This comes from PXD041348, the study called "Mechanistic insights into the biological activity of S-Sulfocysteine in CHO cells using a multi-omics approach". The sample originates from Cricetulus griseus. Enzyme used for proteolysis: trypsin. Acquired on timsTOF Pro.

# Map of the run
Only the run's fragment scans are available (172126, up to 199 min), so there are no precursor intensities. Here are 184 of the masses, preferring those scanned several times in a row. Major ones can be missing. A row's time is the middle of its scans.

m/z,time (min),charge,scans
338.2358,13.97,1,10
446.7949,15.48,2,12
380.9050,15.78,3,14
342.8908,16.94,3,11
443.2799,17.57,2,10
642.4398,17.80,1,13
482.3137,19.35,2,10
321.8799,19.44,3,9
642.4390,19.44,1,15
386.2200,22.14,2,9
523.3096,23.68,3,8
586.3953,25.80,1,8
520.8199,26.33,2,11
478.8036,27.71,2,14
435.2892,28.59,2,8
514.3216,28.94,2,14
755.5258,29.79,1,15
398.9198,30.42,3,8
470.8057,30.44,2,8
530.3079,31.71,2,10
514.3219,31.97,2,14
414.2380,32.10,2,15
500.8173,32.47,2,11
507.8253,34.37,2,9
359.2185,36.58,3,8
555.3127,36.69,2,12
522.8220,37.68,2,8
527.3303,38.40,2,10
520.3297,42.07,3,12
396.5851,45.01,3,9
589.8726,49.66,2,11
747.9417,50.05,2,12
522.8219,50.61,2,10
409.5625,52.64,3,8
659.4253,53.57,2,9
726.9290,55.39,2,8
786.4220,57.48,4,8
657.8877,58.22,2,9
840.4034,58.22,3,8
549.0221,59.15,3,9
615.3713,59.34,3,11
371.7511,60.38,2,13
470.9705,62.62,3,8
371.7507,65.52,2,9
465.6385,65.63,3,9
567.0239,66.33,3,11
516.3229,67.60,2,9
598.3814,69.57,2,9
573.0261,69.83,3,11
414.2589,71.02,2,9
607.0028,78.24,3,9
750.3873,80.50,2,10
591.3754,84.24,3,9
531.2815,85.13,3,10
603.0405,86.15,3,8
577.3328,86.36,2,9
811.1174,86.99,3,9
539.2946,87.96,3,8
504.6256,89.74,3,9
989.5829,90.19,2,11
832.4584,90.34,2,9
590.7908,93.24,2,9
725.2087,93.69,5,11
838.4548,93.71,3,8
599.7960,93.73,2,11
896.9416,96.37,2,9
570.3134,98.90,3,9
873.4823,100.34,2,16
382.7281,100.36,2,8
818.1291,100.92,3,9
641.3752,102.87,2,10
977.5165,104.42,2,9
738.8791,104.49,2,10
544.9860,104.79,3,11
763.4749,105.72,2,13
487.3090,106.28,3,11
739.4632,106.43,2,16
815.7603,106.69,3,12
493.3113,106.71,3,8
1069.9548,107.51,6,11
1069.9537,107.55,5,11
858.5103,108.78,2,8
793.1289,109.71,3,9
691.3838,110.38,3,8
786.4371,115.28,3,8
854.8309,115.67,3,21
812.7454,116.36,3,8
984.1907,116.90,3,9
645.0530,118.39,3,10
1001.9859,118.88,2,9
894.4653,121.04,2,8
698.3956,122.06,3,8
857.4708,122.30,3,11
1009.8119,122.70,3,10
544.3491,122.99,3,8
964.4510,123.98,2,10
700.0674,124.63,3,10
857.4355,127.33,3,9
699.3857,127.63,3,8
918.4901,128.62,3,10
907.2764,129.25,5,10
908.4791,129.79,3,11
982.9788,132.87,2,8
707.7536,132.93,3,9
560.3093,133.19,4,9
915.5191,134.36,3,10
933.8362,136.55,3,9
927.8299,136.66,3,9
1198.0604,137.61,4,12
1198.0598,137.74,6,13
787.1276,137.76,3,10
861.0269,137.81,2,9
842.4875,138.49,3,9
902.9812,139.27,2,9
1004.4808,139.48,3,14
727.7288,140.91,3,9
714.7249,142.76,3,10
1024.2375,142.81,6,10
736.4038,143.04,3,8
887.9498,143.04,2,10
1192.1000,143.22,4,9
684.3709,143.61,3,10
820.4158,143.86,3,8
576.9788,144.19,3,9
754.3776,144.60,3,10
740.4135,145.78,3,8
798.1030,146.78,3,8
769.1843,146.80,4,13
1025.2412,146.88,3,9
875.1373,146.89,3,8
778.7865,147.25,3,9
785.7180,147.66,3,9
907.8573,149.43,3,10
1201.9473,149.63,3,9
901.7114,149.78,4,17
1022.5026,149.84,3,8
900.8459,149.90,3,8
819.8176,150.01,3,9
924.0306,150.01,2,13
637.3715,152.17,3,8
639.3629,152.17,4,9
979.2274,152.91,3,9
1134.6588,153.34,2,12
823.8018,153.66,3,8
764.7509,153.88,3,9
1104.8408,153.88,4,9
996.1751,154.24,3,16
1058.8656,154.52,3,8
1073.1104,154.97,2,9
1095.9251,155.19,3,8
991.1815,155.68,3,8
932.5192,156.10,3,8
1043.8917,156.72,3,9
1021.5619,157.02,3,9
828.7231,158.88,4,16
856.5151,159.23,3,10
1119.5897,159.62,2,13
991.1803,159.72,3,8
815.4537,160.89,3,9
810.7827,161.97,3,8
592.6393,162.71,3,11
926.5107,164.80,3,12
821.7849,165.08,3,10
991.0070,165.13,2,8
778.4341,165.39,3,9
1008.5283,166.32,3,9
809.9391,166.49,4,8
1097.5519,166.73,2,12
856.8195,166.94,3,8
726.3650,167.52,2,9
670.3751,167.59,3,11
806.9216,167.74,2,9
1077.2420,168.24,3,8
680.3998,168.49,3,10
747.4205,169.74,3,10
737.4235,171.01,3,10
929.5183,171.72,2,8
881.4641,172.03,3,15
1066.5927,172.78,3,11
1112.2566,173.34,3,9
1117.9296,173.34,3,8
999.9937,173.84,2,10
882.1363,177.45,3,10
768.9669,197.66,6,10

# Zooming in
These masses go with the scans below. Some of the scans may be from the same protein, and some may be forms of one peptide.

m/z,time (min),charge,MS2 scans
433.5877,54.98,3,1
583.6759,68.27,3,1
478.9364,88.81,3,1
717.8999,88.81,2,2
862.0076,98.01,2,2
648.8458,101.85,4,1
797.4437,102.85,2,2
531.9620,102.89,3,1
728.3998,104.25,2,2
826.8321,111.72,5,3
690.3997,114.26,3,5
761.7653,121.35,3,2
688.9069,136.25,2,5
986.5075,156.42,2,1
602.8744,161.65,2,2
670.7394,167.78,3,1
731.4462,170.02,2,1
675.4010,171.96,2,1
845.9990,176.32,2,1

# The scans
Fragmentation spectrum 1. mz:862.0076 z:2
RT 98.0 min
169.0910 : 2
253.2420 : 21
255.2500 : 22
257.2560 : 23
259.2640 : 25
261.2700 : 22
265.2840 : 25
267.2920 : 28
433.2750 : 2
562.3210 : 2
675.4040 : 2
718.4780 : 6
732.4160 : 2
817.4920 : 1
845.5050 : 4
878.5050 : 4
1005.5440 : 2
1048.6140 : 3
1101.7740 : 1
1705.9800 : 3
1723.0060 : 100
Candidate: (+304.21)-QELGIC(+57.02)PAVK(+304.21) (0.90)
Fragment annotation:
  433.2750 b(1)+
  562.3210 b(2)+
  675.4040 b(3)+
  718.4780 y(4)+
  732.4160 b(4)+
  845.5050 b(5)+
  878.5050 y(5)+
  1005.5440 b(6)+
  1048.6140 y(7)+
  1723.0060 precursor+

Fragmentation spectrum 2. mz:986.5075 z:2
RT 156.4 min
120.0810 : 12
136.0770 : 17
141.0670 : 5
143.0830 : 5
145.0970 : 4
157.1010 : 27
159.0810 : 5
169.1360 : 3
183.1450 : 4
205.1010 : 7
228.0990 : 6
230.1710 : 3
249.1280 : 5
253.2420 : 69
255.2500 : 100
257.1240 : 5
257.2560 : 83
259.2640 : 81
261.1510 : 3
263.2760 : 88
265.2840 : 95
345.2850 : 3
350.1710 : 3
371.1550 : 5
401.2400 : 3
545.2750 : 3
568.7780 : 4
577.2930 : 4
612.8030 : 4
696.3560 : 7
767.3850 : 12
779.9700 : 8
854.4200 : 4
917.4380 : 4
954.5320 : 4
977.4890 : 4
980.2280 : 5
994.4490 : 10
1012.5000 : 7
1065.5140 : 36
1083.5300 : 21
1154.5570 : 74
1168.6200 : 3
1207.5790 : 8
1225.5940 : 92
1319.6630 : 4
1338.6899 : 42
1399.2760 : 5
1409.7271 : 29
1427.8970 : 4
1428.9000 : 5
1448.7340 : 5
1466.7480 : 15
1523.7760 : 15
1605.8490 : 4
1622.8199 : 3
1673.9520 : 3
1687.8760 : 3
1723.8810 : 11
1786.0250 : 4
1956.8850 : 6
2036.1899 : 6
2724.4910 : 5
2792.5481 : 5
Candidate: (+304.21)-EDFASGTAAALAGGVTMV (0.99)
Fragment annotation:
  120.0810 Imm-F
  249.1280 y(2)+
  350.1710 y(3)+
  545.2750 y(6)-H2O+
  696.3560 b(3)+
  767.3850 b(4)+
  854.4200 b(5)+
  977.4890 precursor-H2O++
  1012.5000 b(7)+
  1065.5140 b(8)-H2O+
  1083.5300 b(8)+
  1154.5570 b(9)+
  1207.5790 b(10)-H2O+
  1225.5940 b(10)+
  1338.6899 b(11)+
  1409.7271 b(12)+
  1448.7340 b(13)-H2O+
  1466.7480 b(13)+
  1523.7760 b(14)+
  1622.8199 b(15)+
  1723.8810 b(16)+

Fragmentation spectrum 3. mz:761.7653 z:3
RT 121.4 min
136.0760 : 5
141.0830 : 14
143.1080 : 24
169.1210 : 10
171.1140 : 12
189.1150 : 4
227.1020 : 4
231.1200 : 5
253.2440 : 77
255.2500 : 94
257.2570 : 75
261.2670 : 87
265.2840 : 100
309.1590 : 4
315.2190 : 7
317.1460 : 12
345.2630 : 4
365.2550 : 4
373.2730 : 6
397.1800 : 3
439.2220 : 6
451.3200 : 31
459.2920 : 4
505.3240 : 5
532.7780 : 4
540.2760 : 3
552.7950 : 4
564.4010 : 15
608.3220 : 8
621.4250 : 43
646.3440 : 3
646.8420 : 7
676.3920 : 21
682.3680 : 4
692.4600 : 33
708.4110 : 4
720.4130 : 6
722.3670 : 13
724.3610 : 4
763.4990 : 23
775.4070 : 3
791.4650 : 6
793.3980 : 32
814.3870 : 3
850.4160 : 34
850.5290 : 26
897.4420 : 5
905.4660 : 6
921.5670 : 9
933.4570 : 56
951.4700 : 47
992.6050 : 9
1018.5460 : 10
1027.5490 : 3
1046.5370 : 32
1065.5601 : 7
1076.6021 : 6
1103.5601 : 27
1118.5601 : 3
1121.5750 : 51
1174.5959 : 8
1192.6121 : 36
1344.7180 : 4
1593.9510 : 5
Candidate: (+304.21)-SSENAGTLGAVAASAAGLK(+304.21) (0.99)
Fragment annotation:
  171.1140 LG internal
  451.3200 y(1)+
  564.4010 y(2)+
  608.3220 b(3)+
  621.4250 y(3)+
  692.4600 y(4)+
  722.3670 b(4)+
  763.4990 y(5)+
  793.3980 b(5)+
  850.4160 b(6)+
  850.5290 y(6)+
  921.5670 y(7)+
  933.4570 b(7)-H2O+
  951.4700 b(7)+
  992.6050 y(8)+
  1046.5370 b(8)-H2O+
  1103.5601 b(9)-H2O+
  1121.5750 b(9)+
  1174.5959 b(10)-H2O+
  1192.6121 b(10)+
  1344.7180 b(12)-H2O+

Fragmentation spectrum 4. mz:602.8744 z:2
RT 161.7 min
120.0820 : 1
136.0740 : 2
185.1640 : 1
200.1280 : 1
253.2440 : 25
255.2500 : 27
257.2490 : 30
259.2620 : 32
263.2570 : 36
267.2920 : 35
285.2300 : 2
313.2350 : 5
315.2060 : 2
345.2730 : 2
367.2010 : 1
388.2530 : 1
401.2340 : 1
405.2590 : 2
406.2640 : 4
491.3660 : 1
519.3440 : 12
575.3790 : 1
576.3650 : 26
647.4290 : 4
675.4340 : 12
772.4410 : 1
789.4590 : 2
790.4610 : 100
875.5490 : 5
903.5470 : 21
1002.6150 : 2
Candidate: (+304.21)-TLGVDLVAL (0.99)
Fragment annotation:
  406.2640 b(1)+
  519.3440 b(2)+
  576.3650 b(3)+
  675.4340 b(4)+
  772.4410 b(5)-H2O+
  790.4610 b(5)+
  875.5490 a(6)+
  903.5470 b(6)+
  1002.6150 b(7)+

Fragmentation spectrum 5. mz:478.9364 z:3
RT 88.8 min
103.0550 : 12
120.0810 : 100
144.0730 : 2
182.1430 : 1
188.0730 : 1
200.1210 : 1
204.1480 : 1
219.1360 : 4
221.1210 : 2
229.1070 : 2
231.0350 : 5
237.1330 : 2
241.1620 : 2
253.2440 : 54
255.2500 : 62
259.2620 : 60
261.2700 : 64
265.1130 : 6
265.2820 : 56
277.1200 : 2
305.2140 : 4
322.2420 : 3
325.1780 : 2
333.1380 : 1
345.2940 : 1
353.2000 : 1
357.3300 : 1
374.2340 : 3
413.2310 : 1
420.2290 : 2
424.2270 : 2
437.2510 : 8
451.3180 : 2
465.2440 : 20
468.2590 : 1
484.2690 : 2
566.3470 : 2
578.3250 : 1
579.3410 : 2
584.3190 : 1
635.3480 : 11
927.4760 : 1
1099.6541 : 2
Candidate: (+304.21)-C(+57.02)LGFSDK(+304.21) (0.95)
Fragment annotation:
  120.0810 Imm-F
  305.2140 cleaved tag
  420.2290 y(5)-H2O++
  437.2510 a(1)+
  451.3180 y(1)+
  465.2440 b(1)+
  566.3470 y(2)+
  578.3250 b(2)+
  635.3480 b(3)+

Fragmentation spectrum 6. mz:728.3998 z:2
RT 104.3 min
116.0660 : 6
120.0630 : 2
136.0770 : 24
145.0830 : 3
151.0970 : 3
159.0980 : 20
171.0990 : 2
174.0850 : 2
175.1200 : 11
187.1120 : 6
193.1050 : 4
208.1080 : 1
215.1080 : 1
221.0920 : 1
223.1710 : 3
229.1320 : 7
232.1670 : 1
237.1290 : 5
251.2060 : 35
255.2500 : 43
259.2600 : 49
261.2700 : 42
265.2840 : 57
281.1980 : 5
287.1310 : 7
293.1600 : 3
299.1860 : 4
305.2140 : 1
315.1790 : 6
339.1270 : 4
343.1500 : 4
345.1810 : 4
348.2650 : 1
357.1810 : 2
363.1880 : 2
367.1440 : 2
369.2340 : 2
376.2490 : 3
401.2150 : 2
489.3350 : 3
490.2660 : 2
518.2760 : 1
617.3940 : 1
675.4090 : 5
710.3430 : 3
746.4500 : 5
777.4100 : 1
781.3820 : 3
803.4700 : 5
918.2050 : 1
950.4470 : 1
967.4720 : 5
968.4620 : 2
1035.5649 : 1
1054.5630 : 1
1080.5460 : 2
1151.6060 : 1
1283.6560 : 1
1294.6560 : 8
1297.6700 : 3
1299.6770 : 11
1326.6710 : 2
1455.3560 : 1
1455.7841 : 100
Candidate: (+304.21)-ALWAGYSVER (0.90)
Fragment annotation:
  136.0770 Imm-Y
  175.1200 y(1)+
  287.1310 y(2)-NH3+
  305.2140 cleaved tag
  376.2490 b(1)+
  489.3350 b(2)+
  490.2660 y(4)+
  675.4090 b(3)+
  710.3430 y(6)+
  746.4500 b(4)+
  781.3820 y(7)+
  803.4700 b(5)+
  950.4470 y(8)-NH3+
  967.4720 y(8)+
  1035.5649 b(7)-H2O+
  1080.5460 y(9)+
  1455.7841 precursor+

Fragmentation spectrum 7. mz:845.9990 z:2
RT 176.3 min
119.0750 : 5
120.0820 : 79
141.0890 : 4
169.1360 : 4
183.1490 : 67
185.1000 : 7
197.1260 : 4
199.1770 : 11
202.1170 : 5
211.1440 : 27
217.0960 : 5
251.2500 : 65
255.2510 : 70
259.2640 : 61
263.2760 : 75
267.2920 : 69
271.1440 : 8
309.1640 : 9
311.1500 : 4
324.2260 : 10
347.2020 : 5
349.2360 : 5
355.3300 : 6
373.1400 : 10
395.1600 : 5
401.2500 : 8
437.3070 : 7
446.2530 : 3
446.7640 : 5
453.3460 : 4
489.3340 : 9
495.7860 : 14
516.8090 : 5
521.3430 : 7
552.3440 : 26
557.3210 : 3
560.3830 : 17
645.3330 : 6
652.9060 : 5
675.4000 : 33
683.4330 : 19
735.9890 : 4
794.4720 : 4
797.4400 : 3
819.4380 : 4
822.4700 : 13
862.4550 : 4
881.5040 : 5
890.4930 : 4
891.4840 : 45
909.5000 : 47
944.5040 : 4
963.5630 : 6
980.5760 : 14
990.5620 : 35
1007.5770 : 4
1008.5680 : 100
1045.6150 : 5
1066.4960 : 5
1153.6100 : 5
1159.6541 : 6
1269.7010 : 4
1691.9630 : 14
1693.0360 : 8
Candidate: (+304.21)-LAADFSVPLIIDI (0.99)
Fragment annotation:
  120.0820 Imm-F
  324.2260 PLI internal
  489.3340 b(2)+
  675.4000 b(4)+
  683.4330 y(6)+
  794.4720 a(5)+
  822.4700 b(5)+
  881.5040 a(6)+
  891.4840 b(6)-H2O+
  909.5000 b(6)+
  980.5760 a(7)+
  990.5620 b(7)-H2O+
  1008.5680 b(7)+

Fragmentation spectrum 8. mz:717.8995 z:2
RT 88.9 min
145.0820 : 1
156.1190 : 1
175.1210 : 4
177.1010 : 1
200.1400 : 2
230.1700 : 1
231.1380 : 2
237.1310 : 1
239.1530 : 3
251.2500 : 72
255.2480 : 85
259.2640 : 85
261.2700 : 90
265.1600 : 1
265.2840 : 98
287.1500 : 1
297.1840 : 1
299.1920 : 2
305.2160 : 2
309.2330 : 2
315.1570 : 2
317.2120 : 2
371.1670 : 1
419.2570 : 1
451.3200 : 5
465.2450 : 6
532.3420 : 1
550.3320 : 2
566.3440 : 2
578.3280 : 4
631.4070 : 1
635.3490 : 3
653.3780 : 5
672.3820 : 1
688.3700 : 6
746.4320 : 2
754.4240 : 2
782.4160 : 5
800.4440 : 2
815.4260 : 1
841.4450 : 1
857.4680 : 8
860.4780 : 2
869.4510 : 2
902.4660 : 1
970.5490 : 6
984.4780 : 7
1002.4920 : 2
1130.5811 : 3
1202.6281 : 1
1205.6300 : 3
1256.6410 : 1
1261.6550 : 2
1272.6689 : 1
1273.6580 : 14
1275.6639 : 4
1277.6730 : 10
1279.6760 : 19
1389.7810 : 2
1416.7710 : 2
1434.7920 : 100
The same neutral mass as scan 5, in a different charge state and at about the same time. The peaks in common include that scan's b(1)+, b(2)+, b(3)+, y(1)+ and y(2)+.
Candidate: (+304.21)-C(+57.02)LGFSDK(+304.21) (0.90)
Fragment annotation:
  305.2160 cleaved tag
  451.3200 y(1)+
  465.2450 b(1)+
  550.3320 a(2)+
  566.3440 y(2)+
  578.3280 b(2)+
  635.3490 b(3)+
  653.3780 y(3)+
  754.4240 a(4)+
  782.4160 b(4)+
  800.4440 y(4)+
  857.4680 y(5)+
  869.4510 b(5)+
  970.5490 y(6)+
  984.4780 b(6)+
  1434.7920 precursor+
Likely co-fragmented peptide: (+304.21)-NLVDNITGQR [z=2] - b(2)+ 532.3420, b(3)+ 631.4070, y(6)+ 688.3700, b(4)+ 746.4320, b(5)+ 860.4780, y(8)+ 902.4660

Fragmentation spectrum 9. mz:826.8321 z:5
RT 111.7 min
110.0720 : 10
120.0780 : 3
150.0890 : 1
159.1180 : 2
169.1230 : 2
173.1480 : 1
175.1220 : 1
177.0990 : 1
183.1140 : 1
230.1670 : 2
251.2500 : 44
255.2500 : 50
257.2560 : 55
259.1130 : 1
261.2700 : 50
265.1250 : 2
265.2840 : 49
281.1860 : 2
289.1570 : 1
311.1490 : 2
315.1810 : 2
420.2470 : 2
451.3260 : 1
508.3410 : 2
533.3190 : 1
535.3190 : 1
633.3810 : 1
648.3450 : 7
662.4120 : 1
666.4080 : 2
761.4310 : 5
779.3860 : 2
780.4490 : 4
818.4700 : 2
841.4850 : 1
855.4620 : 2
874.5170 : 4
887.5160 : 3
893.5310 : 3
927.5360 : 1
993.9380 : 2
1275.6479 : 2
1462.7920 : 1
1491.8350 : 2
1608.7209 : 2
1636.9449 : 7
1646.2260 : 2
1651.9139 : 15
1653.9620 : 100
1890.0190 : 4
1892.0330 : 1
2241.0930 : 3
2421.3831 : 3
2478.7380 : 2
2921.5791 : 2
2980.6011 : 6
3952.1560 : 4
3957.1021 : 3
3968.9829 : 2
Candidate: (+304.21)-MVDENC(+57.02)VGFDHTVK(+304.21)PVSDVELETPTDK(+304.21)R (0.90)
Fragment annotation:
  110.0720 Imm-H
  120.0780 Imm-F
  175.1220 y(1)+
  535.3190 b(2)+
  779.3860 b(4)+
  841.4850 y(17)+++
  1491.8350 y(10)+
  1608.7209 b(11)+
  1890.0190 y(14)+
  2241.0930 b(14)+
  2421.3831 y(16)+
  2921.5791 y(20)+
Likely co-fragmented peptide: (+304.21)-DIDILNSAGK(+304.21) [z=2] - y(2)+ 508.3410, y(4)+ 666.4080, b(4)+ 761.4310, y(5)+ 780.4490, b(5)+ 874.5170

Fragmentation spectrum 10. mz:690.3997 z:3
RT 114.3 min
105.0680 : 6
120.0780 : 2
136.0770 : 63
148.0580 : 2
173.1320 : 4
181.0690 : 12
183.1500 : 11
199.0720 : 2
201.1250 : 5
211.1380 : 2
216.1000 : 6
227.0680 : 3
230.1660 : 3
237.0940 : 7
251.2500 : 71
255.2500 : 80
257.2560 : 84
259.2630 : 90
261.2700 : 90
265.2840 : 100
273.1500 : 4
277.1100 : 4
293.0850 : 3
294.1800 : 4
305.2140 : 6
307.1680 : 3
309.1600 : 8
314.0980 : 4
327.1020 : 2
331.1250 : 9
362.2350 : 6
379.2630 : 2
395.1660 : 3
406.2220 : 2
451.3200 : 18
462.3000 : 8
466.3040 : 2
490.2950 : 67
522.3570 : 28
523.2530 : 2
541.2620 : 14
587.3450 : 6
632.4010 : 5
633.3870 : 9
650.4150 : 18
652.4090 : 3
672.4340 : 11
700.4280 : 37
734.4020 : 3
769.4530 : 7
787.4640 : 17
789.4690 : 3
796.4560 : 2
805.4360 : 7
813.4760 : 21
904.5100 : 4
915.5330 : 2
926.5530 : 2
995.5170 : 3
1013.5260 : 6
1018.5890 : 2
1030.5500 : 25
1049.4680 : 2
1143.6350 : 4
Candidate: (+304.21)-GQPLSQDLLYQAK(+304.21) (0.99)
Fragment annotation:
  136.0770 Imm-Y
  305.2140 cleaved tag
  331.1250 SQD internal
  362.2350 b(1)+
  451.3200 y(1)+
  462.3000 a(2)+
  490.2950 b(2)+
  522.3570 y(2)+
  541.2620 PLSQD internal
  587.3450 b(3)+
  632.4010 y(3)-H2O+
  633.3870 y(3)-NH3+
  650.4150 y(3)+
  672.4340 a(4)+
  700.4280 b(4)+
  769.4530 b(5)-H2O+
  787.4640 b(5)+
  796.4560 y(4)-NH3+
  813.4760 y(4)+
  915.5330 b(6)+
  926.5530 y(5)+
  1013.5260 b(7)-NH3+
  1030.5500 b(7)+
  1143.6350 b(8)+

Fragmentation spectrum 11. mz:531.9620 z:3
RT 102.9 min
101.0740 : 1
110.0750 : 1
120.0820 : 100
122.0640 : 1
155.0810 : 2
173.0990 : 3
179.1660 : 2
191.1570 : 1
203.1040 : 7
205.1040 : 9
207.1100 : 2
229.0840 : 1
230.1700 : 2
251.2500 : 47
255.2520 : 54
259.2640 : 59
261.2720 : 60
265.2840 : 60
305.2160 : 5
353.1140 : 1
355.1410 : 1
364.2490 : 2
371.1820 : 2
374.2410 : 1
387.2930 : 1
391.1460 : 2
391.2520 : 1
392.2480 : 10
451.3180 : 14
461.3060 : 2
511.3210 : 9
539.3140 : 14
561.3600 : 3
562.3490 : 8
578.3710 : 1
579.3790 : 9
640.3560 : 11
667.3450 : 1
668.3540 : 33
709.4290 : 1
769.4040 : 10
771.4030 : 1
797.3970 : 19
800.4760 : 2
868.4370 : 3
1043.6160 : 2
Candidate: (+304.21)-SFEEAFQK(+304.21) (0.99)
Fragment annotation:
  120.0820 Imm-F
  305.2160 cleaved tag
  364.2490 a(1)+
  392.2480 b(1)+
  451.3180 y(1)+
  511.3210 a(2)+
  539.3140 b(2)+
  562.3490 y(2)-NH3+
  579.3790 y(2)+
  640.3560 a(3)+
  668.3540 b(3)+
  709.4290 y(3)-NH3+
  769.4040 a(4)+
  797.3970 b(4)+
  868.4370 b(5)+

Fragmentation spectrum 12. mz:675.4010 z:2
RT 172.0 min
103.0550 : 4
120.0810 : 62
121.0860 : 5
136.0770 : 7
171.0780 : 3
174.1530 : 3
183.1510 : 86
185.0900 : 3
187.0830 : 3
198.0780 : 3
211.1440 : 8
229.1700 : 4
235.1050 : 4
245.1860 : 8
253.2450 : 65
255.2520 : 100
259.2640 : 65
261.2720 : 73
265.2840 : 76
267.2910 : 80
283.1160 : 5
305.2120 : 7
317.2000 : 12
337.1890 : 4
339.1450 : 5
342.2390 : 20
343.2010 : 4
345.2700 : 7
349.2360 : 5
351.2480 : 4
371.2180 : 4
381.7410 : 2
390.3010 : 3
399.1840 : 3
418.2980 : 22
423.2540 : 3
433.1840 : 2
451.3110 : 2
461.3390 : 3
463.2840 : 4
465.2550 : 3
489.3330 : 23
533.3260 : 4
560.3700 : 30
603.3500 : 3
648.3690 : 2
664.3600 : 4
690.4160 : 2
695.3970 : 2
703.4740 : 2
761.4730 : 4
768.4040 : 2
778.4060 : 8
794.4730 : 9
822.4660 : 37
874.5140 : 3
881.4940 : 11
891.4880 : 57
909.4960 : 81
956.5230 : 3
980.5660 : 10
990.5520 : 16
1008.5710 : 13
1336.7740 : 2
Relative to scan 7, the neutral mass is about 341.20 Da lighter. The peaks in common include that scan's b(2)+, b(5)+, b(6)+ and b(7)+. Shifted by that mass: that scan's y(6)+ to 342.2390 (y(3)+ here).
Candidate: (+304.21)-LAADFSVPLI (0.99)
Fragment annotation:
  120.0810 Imm-F
  121.0860 Imm-F M+1
  245.1860 y(2)+
  305.2120 cleaved tag
  342.2390 y(3)+
  390.3010 a(1)+
  418.2980 b(1)+
  461.3390 a(2)+
  489.3330 b(2)+
  560.3700 b(3)+
  794.4730 a(5)+
  822.4660 b(5)+
  891.4880 b(6)-H2O+
  909.4960 b(6)+
  980.5660 a(7)+
  990.5520 b(7)-H2O+
  1008.5710 b(7)+

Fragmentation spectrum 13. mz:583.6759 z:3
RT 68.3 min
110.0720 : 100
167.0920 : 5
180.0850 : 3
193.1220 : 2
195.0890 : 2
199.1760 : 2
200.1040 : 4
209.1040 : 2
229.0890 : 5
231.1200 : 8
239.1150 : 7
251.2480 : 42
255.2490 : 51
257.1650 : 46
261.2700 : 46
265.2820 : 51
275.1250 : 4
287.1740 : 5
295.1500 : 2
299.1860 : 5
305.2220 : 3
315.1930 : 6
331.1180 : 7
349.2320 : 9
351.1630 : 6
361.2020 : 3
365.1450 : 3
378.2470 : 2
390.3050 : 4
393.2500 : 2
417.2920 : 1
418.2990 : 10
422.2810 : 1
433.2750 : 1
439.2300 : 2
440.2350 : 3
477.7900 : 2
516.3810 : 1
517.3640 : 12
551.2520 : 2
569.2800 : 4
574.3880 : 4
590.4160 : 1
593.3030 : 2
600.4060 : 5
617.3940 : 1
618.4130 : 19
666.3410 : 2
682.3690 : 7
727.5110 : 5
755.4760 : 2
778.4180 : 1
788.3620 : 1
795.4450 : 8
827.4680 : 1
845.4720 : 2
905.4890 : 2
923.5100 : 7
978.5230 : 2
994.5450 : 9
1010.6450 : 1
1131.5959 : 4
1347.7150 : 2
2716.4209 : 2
Candidate: (+304.21)-IVTHAQLLEQHR (0.99)
Fragment annotation:
  110.0720 Imm-H
  295.1500 y(2)-NH3+
  378.2470 b(4)++
  390.3050 a(1)+
  418.2990 b(1)+
  440.2350 y(3)+
  477.7900 b(6)++
  517.3640 b(2)+
  569.2800 y(4)+
  590.4160 a(3)+
  600.4060 b(3)-H2O+
  618.4130 b(3)+
  682.3690 y(5)+
  755.4760 b(4)+
  778.4180 y(6)-NH3+
  795.4450 y(6)+
  905.4890 y(7)-H2O+
  923.5100 y(7)+
  994.5450 y(8)+
  1131.5959 y(9)+

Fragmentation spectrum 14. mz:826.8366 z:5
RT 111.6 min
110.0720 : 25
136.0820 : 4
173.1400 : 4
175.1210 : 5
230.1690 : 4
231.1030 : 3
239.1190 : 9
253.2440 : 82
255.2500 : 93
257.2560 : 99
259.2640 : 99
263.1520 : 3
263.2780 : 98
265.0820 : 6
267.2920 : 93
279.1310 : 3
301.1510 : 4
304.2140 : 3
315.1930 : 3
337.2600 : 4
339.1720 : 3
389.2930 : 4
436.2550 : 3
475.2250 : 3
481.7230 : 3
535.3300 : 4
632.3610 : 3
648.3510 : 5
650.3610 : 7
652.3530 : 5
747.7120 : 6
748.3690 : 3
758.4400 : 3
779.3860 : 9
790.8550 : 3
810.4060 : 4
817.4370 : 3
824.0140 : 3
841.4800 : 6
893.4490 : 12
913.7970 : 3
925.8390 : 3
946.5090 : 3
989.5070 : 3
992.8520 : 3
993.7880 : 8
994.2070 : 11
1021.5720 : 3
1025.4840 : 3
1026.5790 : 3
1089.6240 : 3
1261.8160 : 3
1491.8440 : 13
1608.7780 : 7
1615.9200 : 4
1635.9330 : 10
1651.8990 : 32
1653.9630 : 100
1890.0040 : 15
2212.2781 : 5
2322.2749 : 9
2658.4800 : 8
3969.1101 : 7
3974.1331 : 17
The same precursor as scan 9 and at about the same time. Shared peaks include scan 9's b(2)+, b(4)+, y(1)+, y(10)+, y(14)+ and y(17)+++.
Candidate: (+304.21)-MVDENC(+57.02)VGFDHTVK(+304.21)PVSDVELETPTDK(+304.21)R (0.90)
Fragment annotation:
  110.0720 Imm-H
  175.1210 y(1)+
  304.2140 y(2)++
  436.2550 b(1)+
  535.3300 b(2)+
  632.3610 y(8)++
  650.3610 b(3)+
  747.7120 b(14)+++
  779.3860 b(4)+
  841.4800 y(17)+++
  893.4490 b(5)+
  1026.5790 y(22)+++
  1491.8440 y(10)+
  1890.0040 y(14)+
  2322.2749 y(15)+

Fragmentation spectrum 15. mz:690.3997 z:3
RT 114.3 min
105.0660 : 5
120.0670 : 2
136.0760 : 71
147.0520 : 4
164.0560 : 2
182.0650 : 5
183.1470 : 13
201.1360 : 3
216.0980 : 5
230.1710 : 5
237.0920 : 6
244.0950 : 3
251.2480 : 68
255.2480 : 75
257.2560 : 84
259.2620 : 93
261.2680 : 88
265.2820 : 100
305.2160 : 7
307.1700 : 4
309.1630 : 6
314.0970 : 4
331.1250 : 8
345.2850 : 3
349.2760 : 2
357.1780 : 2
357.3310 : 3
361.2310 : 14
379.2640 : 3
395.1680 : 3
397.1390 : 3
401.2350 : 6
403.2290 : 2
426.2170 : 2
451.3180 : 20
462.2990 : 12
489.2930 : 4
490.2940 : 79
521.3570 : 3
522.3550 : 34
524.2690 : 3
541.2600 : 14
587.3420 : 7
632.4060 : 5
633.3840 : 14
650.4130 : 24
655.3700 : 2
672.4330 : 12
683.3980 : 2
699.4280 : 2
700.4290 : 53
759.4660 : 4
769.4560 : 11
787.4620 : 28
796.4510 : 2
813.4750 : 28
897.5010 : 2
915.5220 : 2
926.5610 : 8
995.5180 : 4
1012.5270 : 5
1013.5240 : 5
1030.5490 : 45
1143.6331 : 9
Same precursor as scan 10 and at about the same time. Shared peaks include that scan's b(6)+, b(7)+, b(8)+, y(1)+, y(2)+, y(3)+, y(4)+ and y(5)+.
Candidate: (+304.21)-GQPLSQDLLYQAK(+304.21) (0.99)
Fragment annotation:
  136.0760 Imm-Y
  216.0980 SQ internal
  305.2160 cleaved tag
  331.1250 SQD internal
  357.1780 QDL internal
  451.3180 y(1)+
  462.2990 a(2)+
  490.2940 b(2)+
  522.3550 y(2)+
  541.2600 PLSQD internal
  587.3420 b(3)+
  632.4060 y(3)-H2O+
  633.3840 y(3)-NH3+
  650.4130 y(3)+
  672.4330 a(4)+
  683.3980 b(4)-NH3+
  700.4290 b(4)+
  759.4660 a(5)+
  769.4560 b(5)-H2O+
  787.4620 b(5)+
  796.4510 y(4)-NH3+
  813.4750 y(4)+
  897.5010 b(6)-H2O+
  915.5220 b(6)+
  926.5610 y(5)+
  1012.5270 b(7)-H2O+
  1013.5240 b(7)-NH3+
  1030.5490 b(7)+
  1143.6331 b(8)+

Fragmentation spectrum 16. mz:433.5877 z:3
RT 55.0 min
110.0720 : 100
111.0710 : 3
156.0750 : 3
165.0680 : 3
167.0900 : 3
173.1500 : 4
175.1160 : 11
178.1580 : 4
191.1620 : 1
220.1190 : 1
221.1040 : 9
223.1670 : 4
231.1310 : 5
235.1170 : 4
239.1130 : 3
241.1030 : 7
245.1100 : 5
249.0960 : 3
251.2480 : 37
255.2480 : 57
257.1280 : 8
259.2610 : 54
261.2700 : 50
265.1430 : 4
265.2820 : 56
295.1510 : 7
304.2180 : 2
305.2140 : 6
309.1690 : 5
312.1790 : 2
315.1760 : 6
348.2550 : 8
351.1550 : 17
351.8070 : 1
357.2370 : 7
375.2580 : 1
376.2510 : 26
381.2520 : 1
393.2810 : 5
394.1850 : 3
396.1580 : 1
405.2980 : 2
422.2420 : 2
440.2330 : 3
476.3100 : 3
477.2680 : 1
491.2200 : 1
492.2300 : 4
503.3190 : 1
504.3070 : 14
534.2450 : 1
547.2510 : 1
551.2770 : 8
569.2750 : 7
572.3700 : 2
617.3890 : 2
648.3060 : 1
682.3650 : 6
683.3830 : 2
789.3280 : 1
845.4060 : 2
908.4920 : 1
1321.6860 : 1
Relative to scan 13, the neutral mass is about 450.26 Da lighter. Recurring here: scan 13's y(3)+, y(4)+ and y(5)+.
Candidate: (+304.21)-AQLLEQHR (0.99)
Fragment annotation:
  110.0720 Imm-H
  175.1160 y(1)+
  295.1510 y(2)-NH3+
  305.2140 cleaved tag
  312.1790 y(2)+
  348.2550 a(1)+
  376.2510 b(1)+
  440.2330 y(3)+
  476.3100 a(2)+
  504.3070 b(2)+
  551.2770 y(4)-H2O+
  569.2750 y(4)+
  617.3890 b(3)+
  682.3650 y(5)+

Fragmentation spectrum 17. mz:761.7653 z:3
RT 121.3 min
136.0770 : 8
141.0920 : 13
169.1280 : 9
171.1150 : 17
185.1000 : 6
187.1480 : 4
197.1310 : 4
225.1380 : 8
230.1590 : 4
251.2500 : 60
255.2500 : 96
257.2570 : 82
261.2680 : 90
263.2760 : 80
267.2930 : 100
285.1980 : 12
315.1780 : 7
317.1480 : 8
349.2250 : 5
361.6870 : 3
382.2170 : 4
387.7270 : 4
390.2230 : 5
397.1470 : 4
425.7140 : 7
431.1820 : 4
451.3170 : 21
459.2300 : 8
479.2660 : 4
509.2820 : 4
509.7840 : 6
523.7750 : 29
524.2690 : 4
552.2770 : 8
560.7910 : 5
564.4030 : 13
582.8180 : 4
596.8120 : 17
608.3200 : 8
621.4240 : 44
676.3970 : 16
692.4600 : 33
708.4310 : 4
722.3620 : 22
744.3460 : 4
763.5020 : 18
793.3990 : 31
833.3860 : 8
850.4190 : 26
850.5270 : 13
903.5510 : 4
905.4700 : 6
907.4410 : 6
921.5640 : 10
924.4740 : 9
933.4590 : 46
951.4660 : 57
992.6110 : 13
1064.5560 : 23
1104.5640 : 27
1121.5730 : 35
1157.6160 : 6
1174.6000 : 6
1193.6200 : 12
Same precursor as scan 3 and at about the same time. The peaks in common include that scan's y(1)+, y(2)+, y(3)+, y(4)+, y(5)+, y(6)+, y(7)+ and y(8)+.
Candidate: (+304.21)-SSENAGTLGAVAASAAGLK(+304.21) (0.99)
Fragment annotation:
  451.3170 y(1)+
  564.4030 y(2)+
  608.3200 b(3)+
  621.4240 y(3)+
  692.4600 y(4)+
  708.4310 y(13)-H2O++
  722.3620 b(4)+
  763.5020 y(5)+
  793.3990 b(5)+
  833.3860 b(6)-NH3+
  850.4190 b(6)+
  850.5270 y(6)+
  903.5510 y(7)-H2O+
  921.5640 y(7)+
  933.4590 b(7)-H2O+
  951.4660 b(7)+
  992.6110 y(8)+
  1064.5560 b(8)+
  1121.5730 b(9)+
  1174.6000 b(10)-H2O+

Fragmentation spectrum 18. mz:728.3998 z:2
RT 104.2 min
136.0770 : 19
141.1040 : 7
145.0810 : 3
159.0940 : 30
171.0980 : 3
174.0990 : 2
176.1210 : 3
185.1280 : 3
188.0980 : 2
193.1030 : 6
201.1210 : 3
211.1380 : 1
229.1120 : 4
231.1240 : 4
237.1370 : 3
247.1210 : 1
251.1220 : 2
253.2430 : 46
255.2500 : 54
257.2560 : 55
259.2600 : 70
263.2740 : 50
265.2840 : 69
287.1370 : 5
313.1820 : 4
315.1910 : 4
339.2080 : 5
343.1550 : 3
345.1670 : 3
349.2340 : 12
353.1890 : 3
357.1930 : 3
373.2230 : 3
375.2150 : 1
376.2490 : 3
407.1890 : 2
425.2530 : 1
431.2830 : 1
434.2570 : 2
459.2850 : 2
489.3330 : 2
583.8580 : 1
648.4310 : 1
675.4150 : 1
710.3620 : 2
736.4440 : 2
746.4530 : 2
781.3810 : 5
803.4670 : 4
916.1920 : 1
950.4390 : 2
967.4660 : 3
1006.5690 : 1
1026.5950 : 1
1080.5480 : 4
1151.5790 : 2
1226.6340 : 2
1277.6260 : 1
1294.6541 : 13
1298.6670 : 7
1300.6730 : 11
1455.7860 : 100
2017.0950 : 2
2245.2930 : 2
The same precursor as scan 6 and at about the same time. Shared peaks include scan 6's b(1)+, b(2)+, b(3)+, b(4)+, b(5)+, y(7)+, y(8)+ and y(9)+.
Candidate: (+304.21)-ALWAGYSVER (0.70)
Fragment annotation:
  136.0770 Imm-Y
  159.0940 Imm-W
  287.1370 y(2)-NH3+
  376.2490 b(1)+
  489.3330 b(2)+
  675.4150 b(3)+
  746.4530 b(4)+
  781.3810 y(7)+
  803.4670 b(5)+
  950.4390 y(8)-NH3+
  967.4660 y(8)+
  1080.5480 y(9)+
  1455.7860 precursor+

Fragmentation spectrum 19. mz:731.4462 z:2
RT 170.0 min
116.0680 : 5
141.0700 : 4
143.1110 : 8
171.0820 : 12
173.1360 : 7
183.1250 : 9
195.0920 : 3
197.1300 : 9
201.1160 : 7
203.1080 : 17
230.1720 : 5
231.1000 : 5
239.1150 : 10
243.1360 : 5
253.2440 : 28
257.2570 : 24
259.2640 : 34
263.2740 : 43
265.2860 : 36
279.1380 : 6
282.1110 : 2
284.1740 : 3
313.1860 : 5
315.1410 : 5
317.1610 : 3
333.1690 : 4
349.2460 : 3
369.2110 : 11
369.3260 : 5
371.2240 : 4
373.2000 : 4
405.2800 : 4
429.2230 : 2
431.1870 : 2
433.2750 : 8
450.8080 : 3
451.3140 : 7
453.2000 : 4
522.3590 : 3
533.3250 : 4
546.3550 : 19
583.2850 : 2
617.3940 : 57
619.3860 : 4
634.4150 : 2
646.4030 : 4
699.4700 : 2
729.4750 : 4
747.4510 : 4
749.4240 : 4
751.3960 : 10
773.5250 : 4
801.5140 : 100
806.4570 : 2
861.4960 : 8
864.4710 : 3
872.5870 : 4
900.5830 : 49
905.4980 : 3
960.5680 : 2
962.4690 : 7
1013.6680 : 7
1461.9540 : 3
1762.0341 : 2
Candidate: (+304.21)-QIALAVLSTEL (0.95)
Fragment annotation:
  243.1360 y(2)-H2O+
  405.2800 a(1)+
  433.2750 b(1)+
  546.3550 b(2)+
  617.3940 b(3)+
  773.5250 a(5)+
  801.5140 b(5)+
  872.5870 a(6)+
  900.5830 b(6)+
  1013.6680 b(7)+

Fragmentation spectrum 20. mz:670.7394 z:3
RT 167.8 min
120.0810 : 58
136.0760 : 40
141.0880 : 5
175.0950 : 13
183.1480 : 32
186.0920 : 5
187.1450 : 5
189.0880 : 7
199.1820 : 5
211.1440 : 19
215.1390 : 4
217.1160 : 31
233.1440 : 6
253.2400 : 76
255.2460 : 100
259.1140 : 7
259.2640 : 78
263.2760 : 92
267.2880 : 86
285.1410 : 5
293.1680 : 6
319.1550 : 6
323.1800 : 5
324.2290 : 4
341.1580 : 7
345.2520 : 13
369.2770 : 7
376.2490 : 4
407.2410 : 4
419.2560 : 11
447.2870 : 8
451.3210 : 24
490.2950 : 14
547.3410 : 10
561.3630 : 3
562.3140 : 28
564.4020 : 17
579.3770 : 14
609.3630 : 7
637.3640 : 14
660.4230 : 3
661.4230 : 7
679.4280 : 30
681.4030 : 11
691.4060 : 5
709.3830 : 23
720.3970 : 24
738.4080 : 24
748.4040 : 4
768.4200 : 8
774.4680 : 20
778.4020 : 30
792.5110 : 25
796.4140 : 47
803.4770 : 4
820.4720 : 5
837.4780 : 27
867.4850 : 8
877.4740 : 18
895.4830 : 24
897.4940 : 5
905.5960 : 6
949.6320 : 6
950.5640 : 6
Candidate: (+304.21)-AADFSVPLIIDIK(+304.21) (0.99)
Fragment annotation:
  120.0810 Imm-F
  324.2290 PLI internal
  376.2490 b(1)+
  447.2870 b(2)+
  451.3210 y(1)+
  562.3140 b(3)+
  564.4020 y(2)+
  661.4230 y(3)-H2O+
  679.4280 y(3)+
  709.3830 b(4)+
  768.4200 a(5)+
  778.4020 b(5)-H2O+
  792.5110 y(4)+
  796.4140 b(5)+
  867.4850 a(6)+
  877.4740 b(6)-H2O+
  895.4830 b(6)+
  905.5960 y(5)+

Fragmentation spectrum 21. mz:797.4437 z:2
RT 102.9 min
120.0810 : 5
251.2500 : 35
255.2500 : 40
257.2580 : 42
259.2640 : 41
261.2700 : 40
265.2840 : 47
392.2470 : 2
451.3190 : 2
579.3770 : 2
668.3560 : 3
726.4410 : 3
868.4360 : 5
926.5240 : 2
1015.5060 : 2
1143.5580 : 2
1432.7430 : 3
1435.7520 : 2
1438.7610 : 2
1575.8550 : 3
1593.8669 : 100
Same neutral mass as scan 11, in a different charge state and at about the same time. The peaks in common include that scan's b(1)+, b(3)+, b(5)+, y(1)+ and y(2)+.
Candidate: (+304.21)-SFEEAFQK(+304.21) (0.90)
Fragment annotation:
  120.0810 Imm-F
  392.2470 b(1)+
  451.3190 y(1)+
  579.3770 y(2)+
  668.3560 b(3)+
  726.4410 y(3)+
  868.4360 b(5)+
  926.5240 y(5)+
  1015.5060 b(6)+
  1143.5580 b(7)+
  1593.8669 precursor+

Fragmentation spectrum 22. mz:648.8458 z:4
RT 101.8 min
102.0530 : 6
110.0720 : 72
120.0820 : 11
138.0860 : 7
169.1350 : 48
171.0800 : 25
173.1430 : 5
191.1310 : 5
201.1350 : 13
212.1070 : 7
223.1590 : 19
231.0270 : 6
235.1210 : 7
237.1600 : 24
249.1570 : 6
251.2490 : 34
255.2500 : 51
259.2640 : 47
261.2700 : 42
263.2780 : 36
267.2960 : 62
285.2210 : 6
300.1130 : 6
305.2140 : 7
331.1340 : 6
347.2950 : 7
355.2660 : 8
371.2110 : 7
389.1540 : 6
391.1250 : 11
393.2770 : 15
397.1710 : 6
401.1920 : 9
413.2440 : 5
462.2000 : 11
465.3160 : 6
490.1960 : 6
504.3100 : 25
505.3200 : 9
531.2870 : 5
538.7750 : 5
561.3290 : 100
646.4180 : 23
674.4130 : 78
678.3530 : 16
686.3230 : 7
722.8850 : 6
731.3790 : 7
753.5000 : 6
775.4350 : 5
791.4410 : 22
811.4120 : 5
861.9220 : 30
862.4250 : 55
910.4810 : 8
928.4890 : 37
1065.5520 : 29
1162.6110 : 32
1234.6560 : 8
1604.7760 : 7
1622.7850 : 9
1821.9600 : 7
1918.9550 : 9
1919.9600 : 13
Candidate: (+304.21)-AQGLPVTC(+57.02)EVAPHHLFLNRE (0.99)
Fragment annotation:
  110.0720 Imm-H
  120.0820 Imm-F
  305.2140 cleaved tag
  391.1250 TC(+57.02)E internal
  490.1960 VTC(+57.02)E internal
  504.3100 b(2)+
  531.2870 y(4)+
  561.3290 b(3)+
  646.4180 a(4)+
  674.4130 b(4)+
  678.3530 y(5)+
  731.3790 y(12)++
  791.4410 y(6)+
  861.9220 y(14)++
  862.4250 y(14)++ M+1
  910.4810 y(7)-H2O+
  928.4890 y(7)+
  1065.5520 y(8)+
  1162.6110 y(9)+
  1604.7760 y(13)-NH3+
  1918.9550 y(16)+
  1919.9600 y(16)+ M+1

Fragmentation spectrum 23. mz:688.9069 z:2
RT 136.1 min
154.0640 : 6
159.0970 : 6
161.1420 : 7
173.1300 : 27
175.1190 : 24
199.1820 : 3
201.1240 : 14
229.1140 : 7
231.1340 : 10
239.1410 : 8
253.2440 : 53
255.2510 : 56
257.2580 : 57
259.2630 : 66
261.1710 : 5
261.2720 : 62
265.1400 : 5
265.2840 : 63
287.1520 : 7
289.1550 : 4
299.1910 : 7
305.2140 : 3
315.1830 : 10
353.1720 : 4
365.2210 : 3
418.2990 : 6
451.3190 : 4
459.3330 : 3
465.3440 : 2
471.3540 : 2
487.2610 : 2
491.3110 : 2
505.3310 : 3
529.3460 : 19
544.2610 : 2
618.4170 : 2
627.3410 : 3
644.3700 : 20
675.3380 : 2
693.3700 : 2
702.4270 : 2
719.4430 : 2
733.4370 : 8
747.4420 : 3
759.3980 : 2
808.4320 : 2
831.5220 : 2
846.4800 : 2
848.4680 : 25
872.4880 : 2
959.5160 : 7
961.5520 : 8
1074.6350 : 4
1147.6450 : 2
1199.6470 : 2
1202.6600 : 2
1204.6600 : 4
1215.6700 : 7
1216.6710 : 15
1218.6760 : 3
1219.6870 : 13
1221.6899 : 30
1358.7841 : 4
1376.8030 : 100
Candidate: (+304.21)-LSLDDLLQR (0.99)
Fragment annotation:
  175.1190 y(1)+
  305.2140 cleaved tag
  418.2990 b(1)+
  505.3310 b(2)+
  529.3460 y(4)+
  618.4170 b(3)+
  627.3410 y(5)-NH3+
  644.3700 y(5)+
  733.4370 b(4)+
  759.3980 y(6)+
  848.4680 b(5)+
  872.4880 y(7)+
  959.5160 y(8)+
  961.5520 b(6)+
  1074.6350 b(7)+
  1376.8030 precursor+

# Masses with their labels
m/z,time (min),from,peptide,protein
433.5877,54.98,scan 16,(+304.21)-AQLLEQHR,Cad
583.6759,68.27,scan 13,(+304.21)-IVTHAQLLEQHR,Cad
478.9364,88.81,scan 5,(+304.21)-C(+57.02)LGFSDK(+304.21),Cad
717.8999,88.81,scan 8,(+304.21)-C(+57.02)LGFSDK(+304.21),Cad
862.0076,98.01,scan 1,(+304.21)-QELGIC(+57.02)PAVK(+304.21),Cad
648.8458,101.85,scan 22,(+304.21)-AQGLPVTC(+57.02)EVAPHHLFLNRE,Cad
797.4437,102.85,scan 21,(+304.21)-SFEEAFQK(+304.21),Cad
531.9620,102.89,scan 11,(+304.21)-SFEEAFQK(+304.21),Cad
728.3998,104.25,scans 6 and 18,(+304.21)-ALWAGYSVER,Cad
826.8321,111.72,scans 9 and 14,(+304.21)-MVDENC(+57.02)VGFDHTVK(+304.21)PVSDVELETPTDK(+304.21)R,Cad
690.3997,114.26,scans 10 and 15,(+304.21)-GQPLSQDLLYQAK(+304.21),Cad
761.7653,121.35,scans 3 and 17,(+304.21)-SSENAGTLGAVAASAAGLK(+304.21),Cad
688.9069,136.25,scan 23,(+304.21)-LSLDDLLQR,Cad
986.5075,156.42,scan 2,(+304.21)-EDFASGTAAALAGGVTMV,Cad
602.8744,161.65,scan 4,(+304.21)-TLGVDLVAL,Cad
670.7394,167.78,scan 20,(+304.21)-AADFSVPLIIDIK(+304.21),Cad
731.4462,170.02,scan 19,(+304.21)-QIALAVLSTEL,Cad
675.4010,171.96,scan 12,(+304.21)-LAADFSVPLI,Cad
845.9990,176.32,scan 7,(+304.21)-LAADFSVPLIIDI,Cad

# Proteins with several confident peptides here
- Scans 1, 2, 3, 4, 5, 6, 7, 8, 9, 10, 11, 12, 13, 14, 15, 16, 17, 19, 20, 21, 22 and 23: 17 peptides of Multifunctional protein CAD (Cad, A0A9J7GDP4). These scans cover residues 771-778, 782-809, 816-825, 843-885, 892-901, 1229-1237, 1418-1431, 1483-1500, 1538-1556, 1629-1648 and 1723-1731 of its 2242 residues. Scan 18 may belong here too.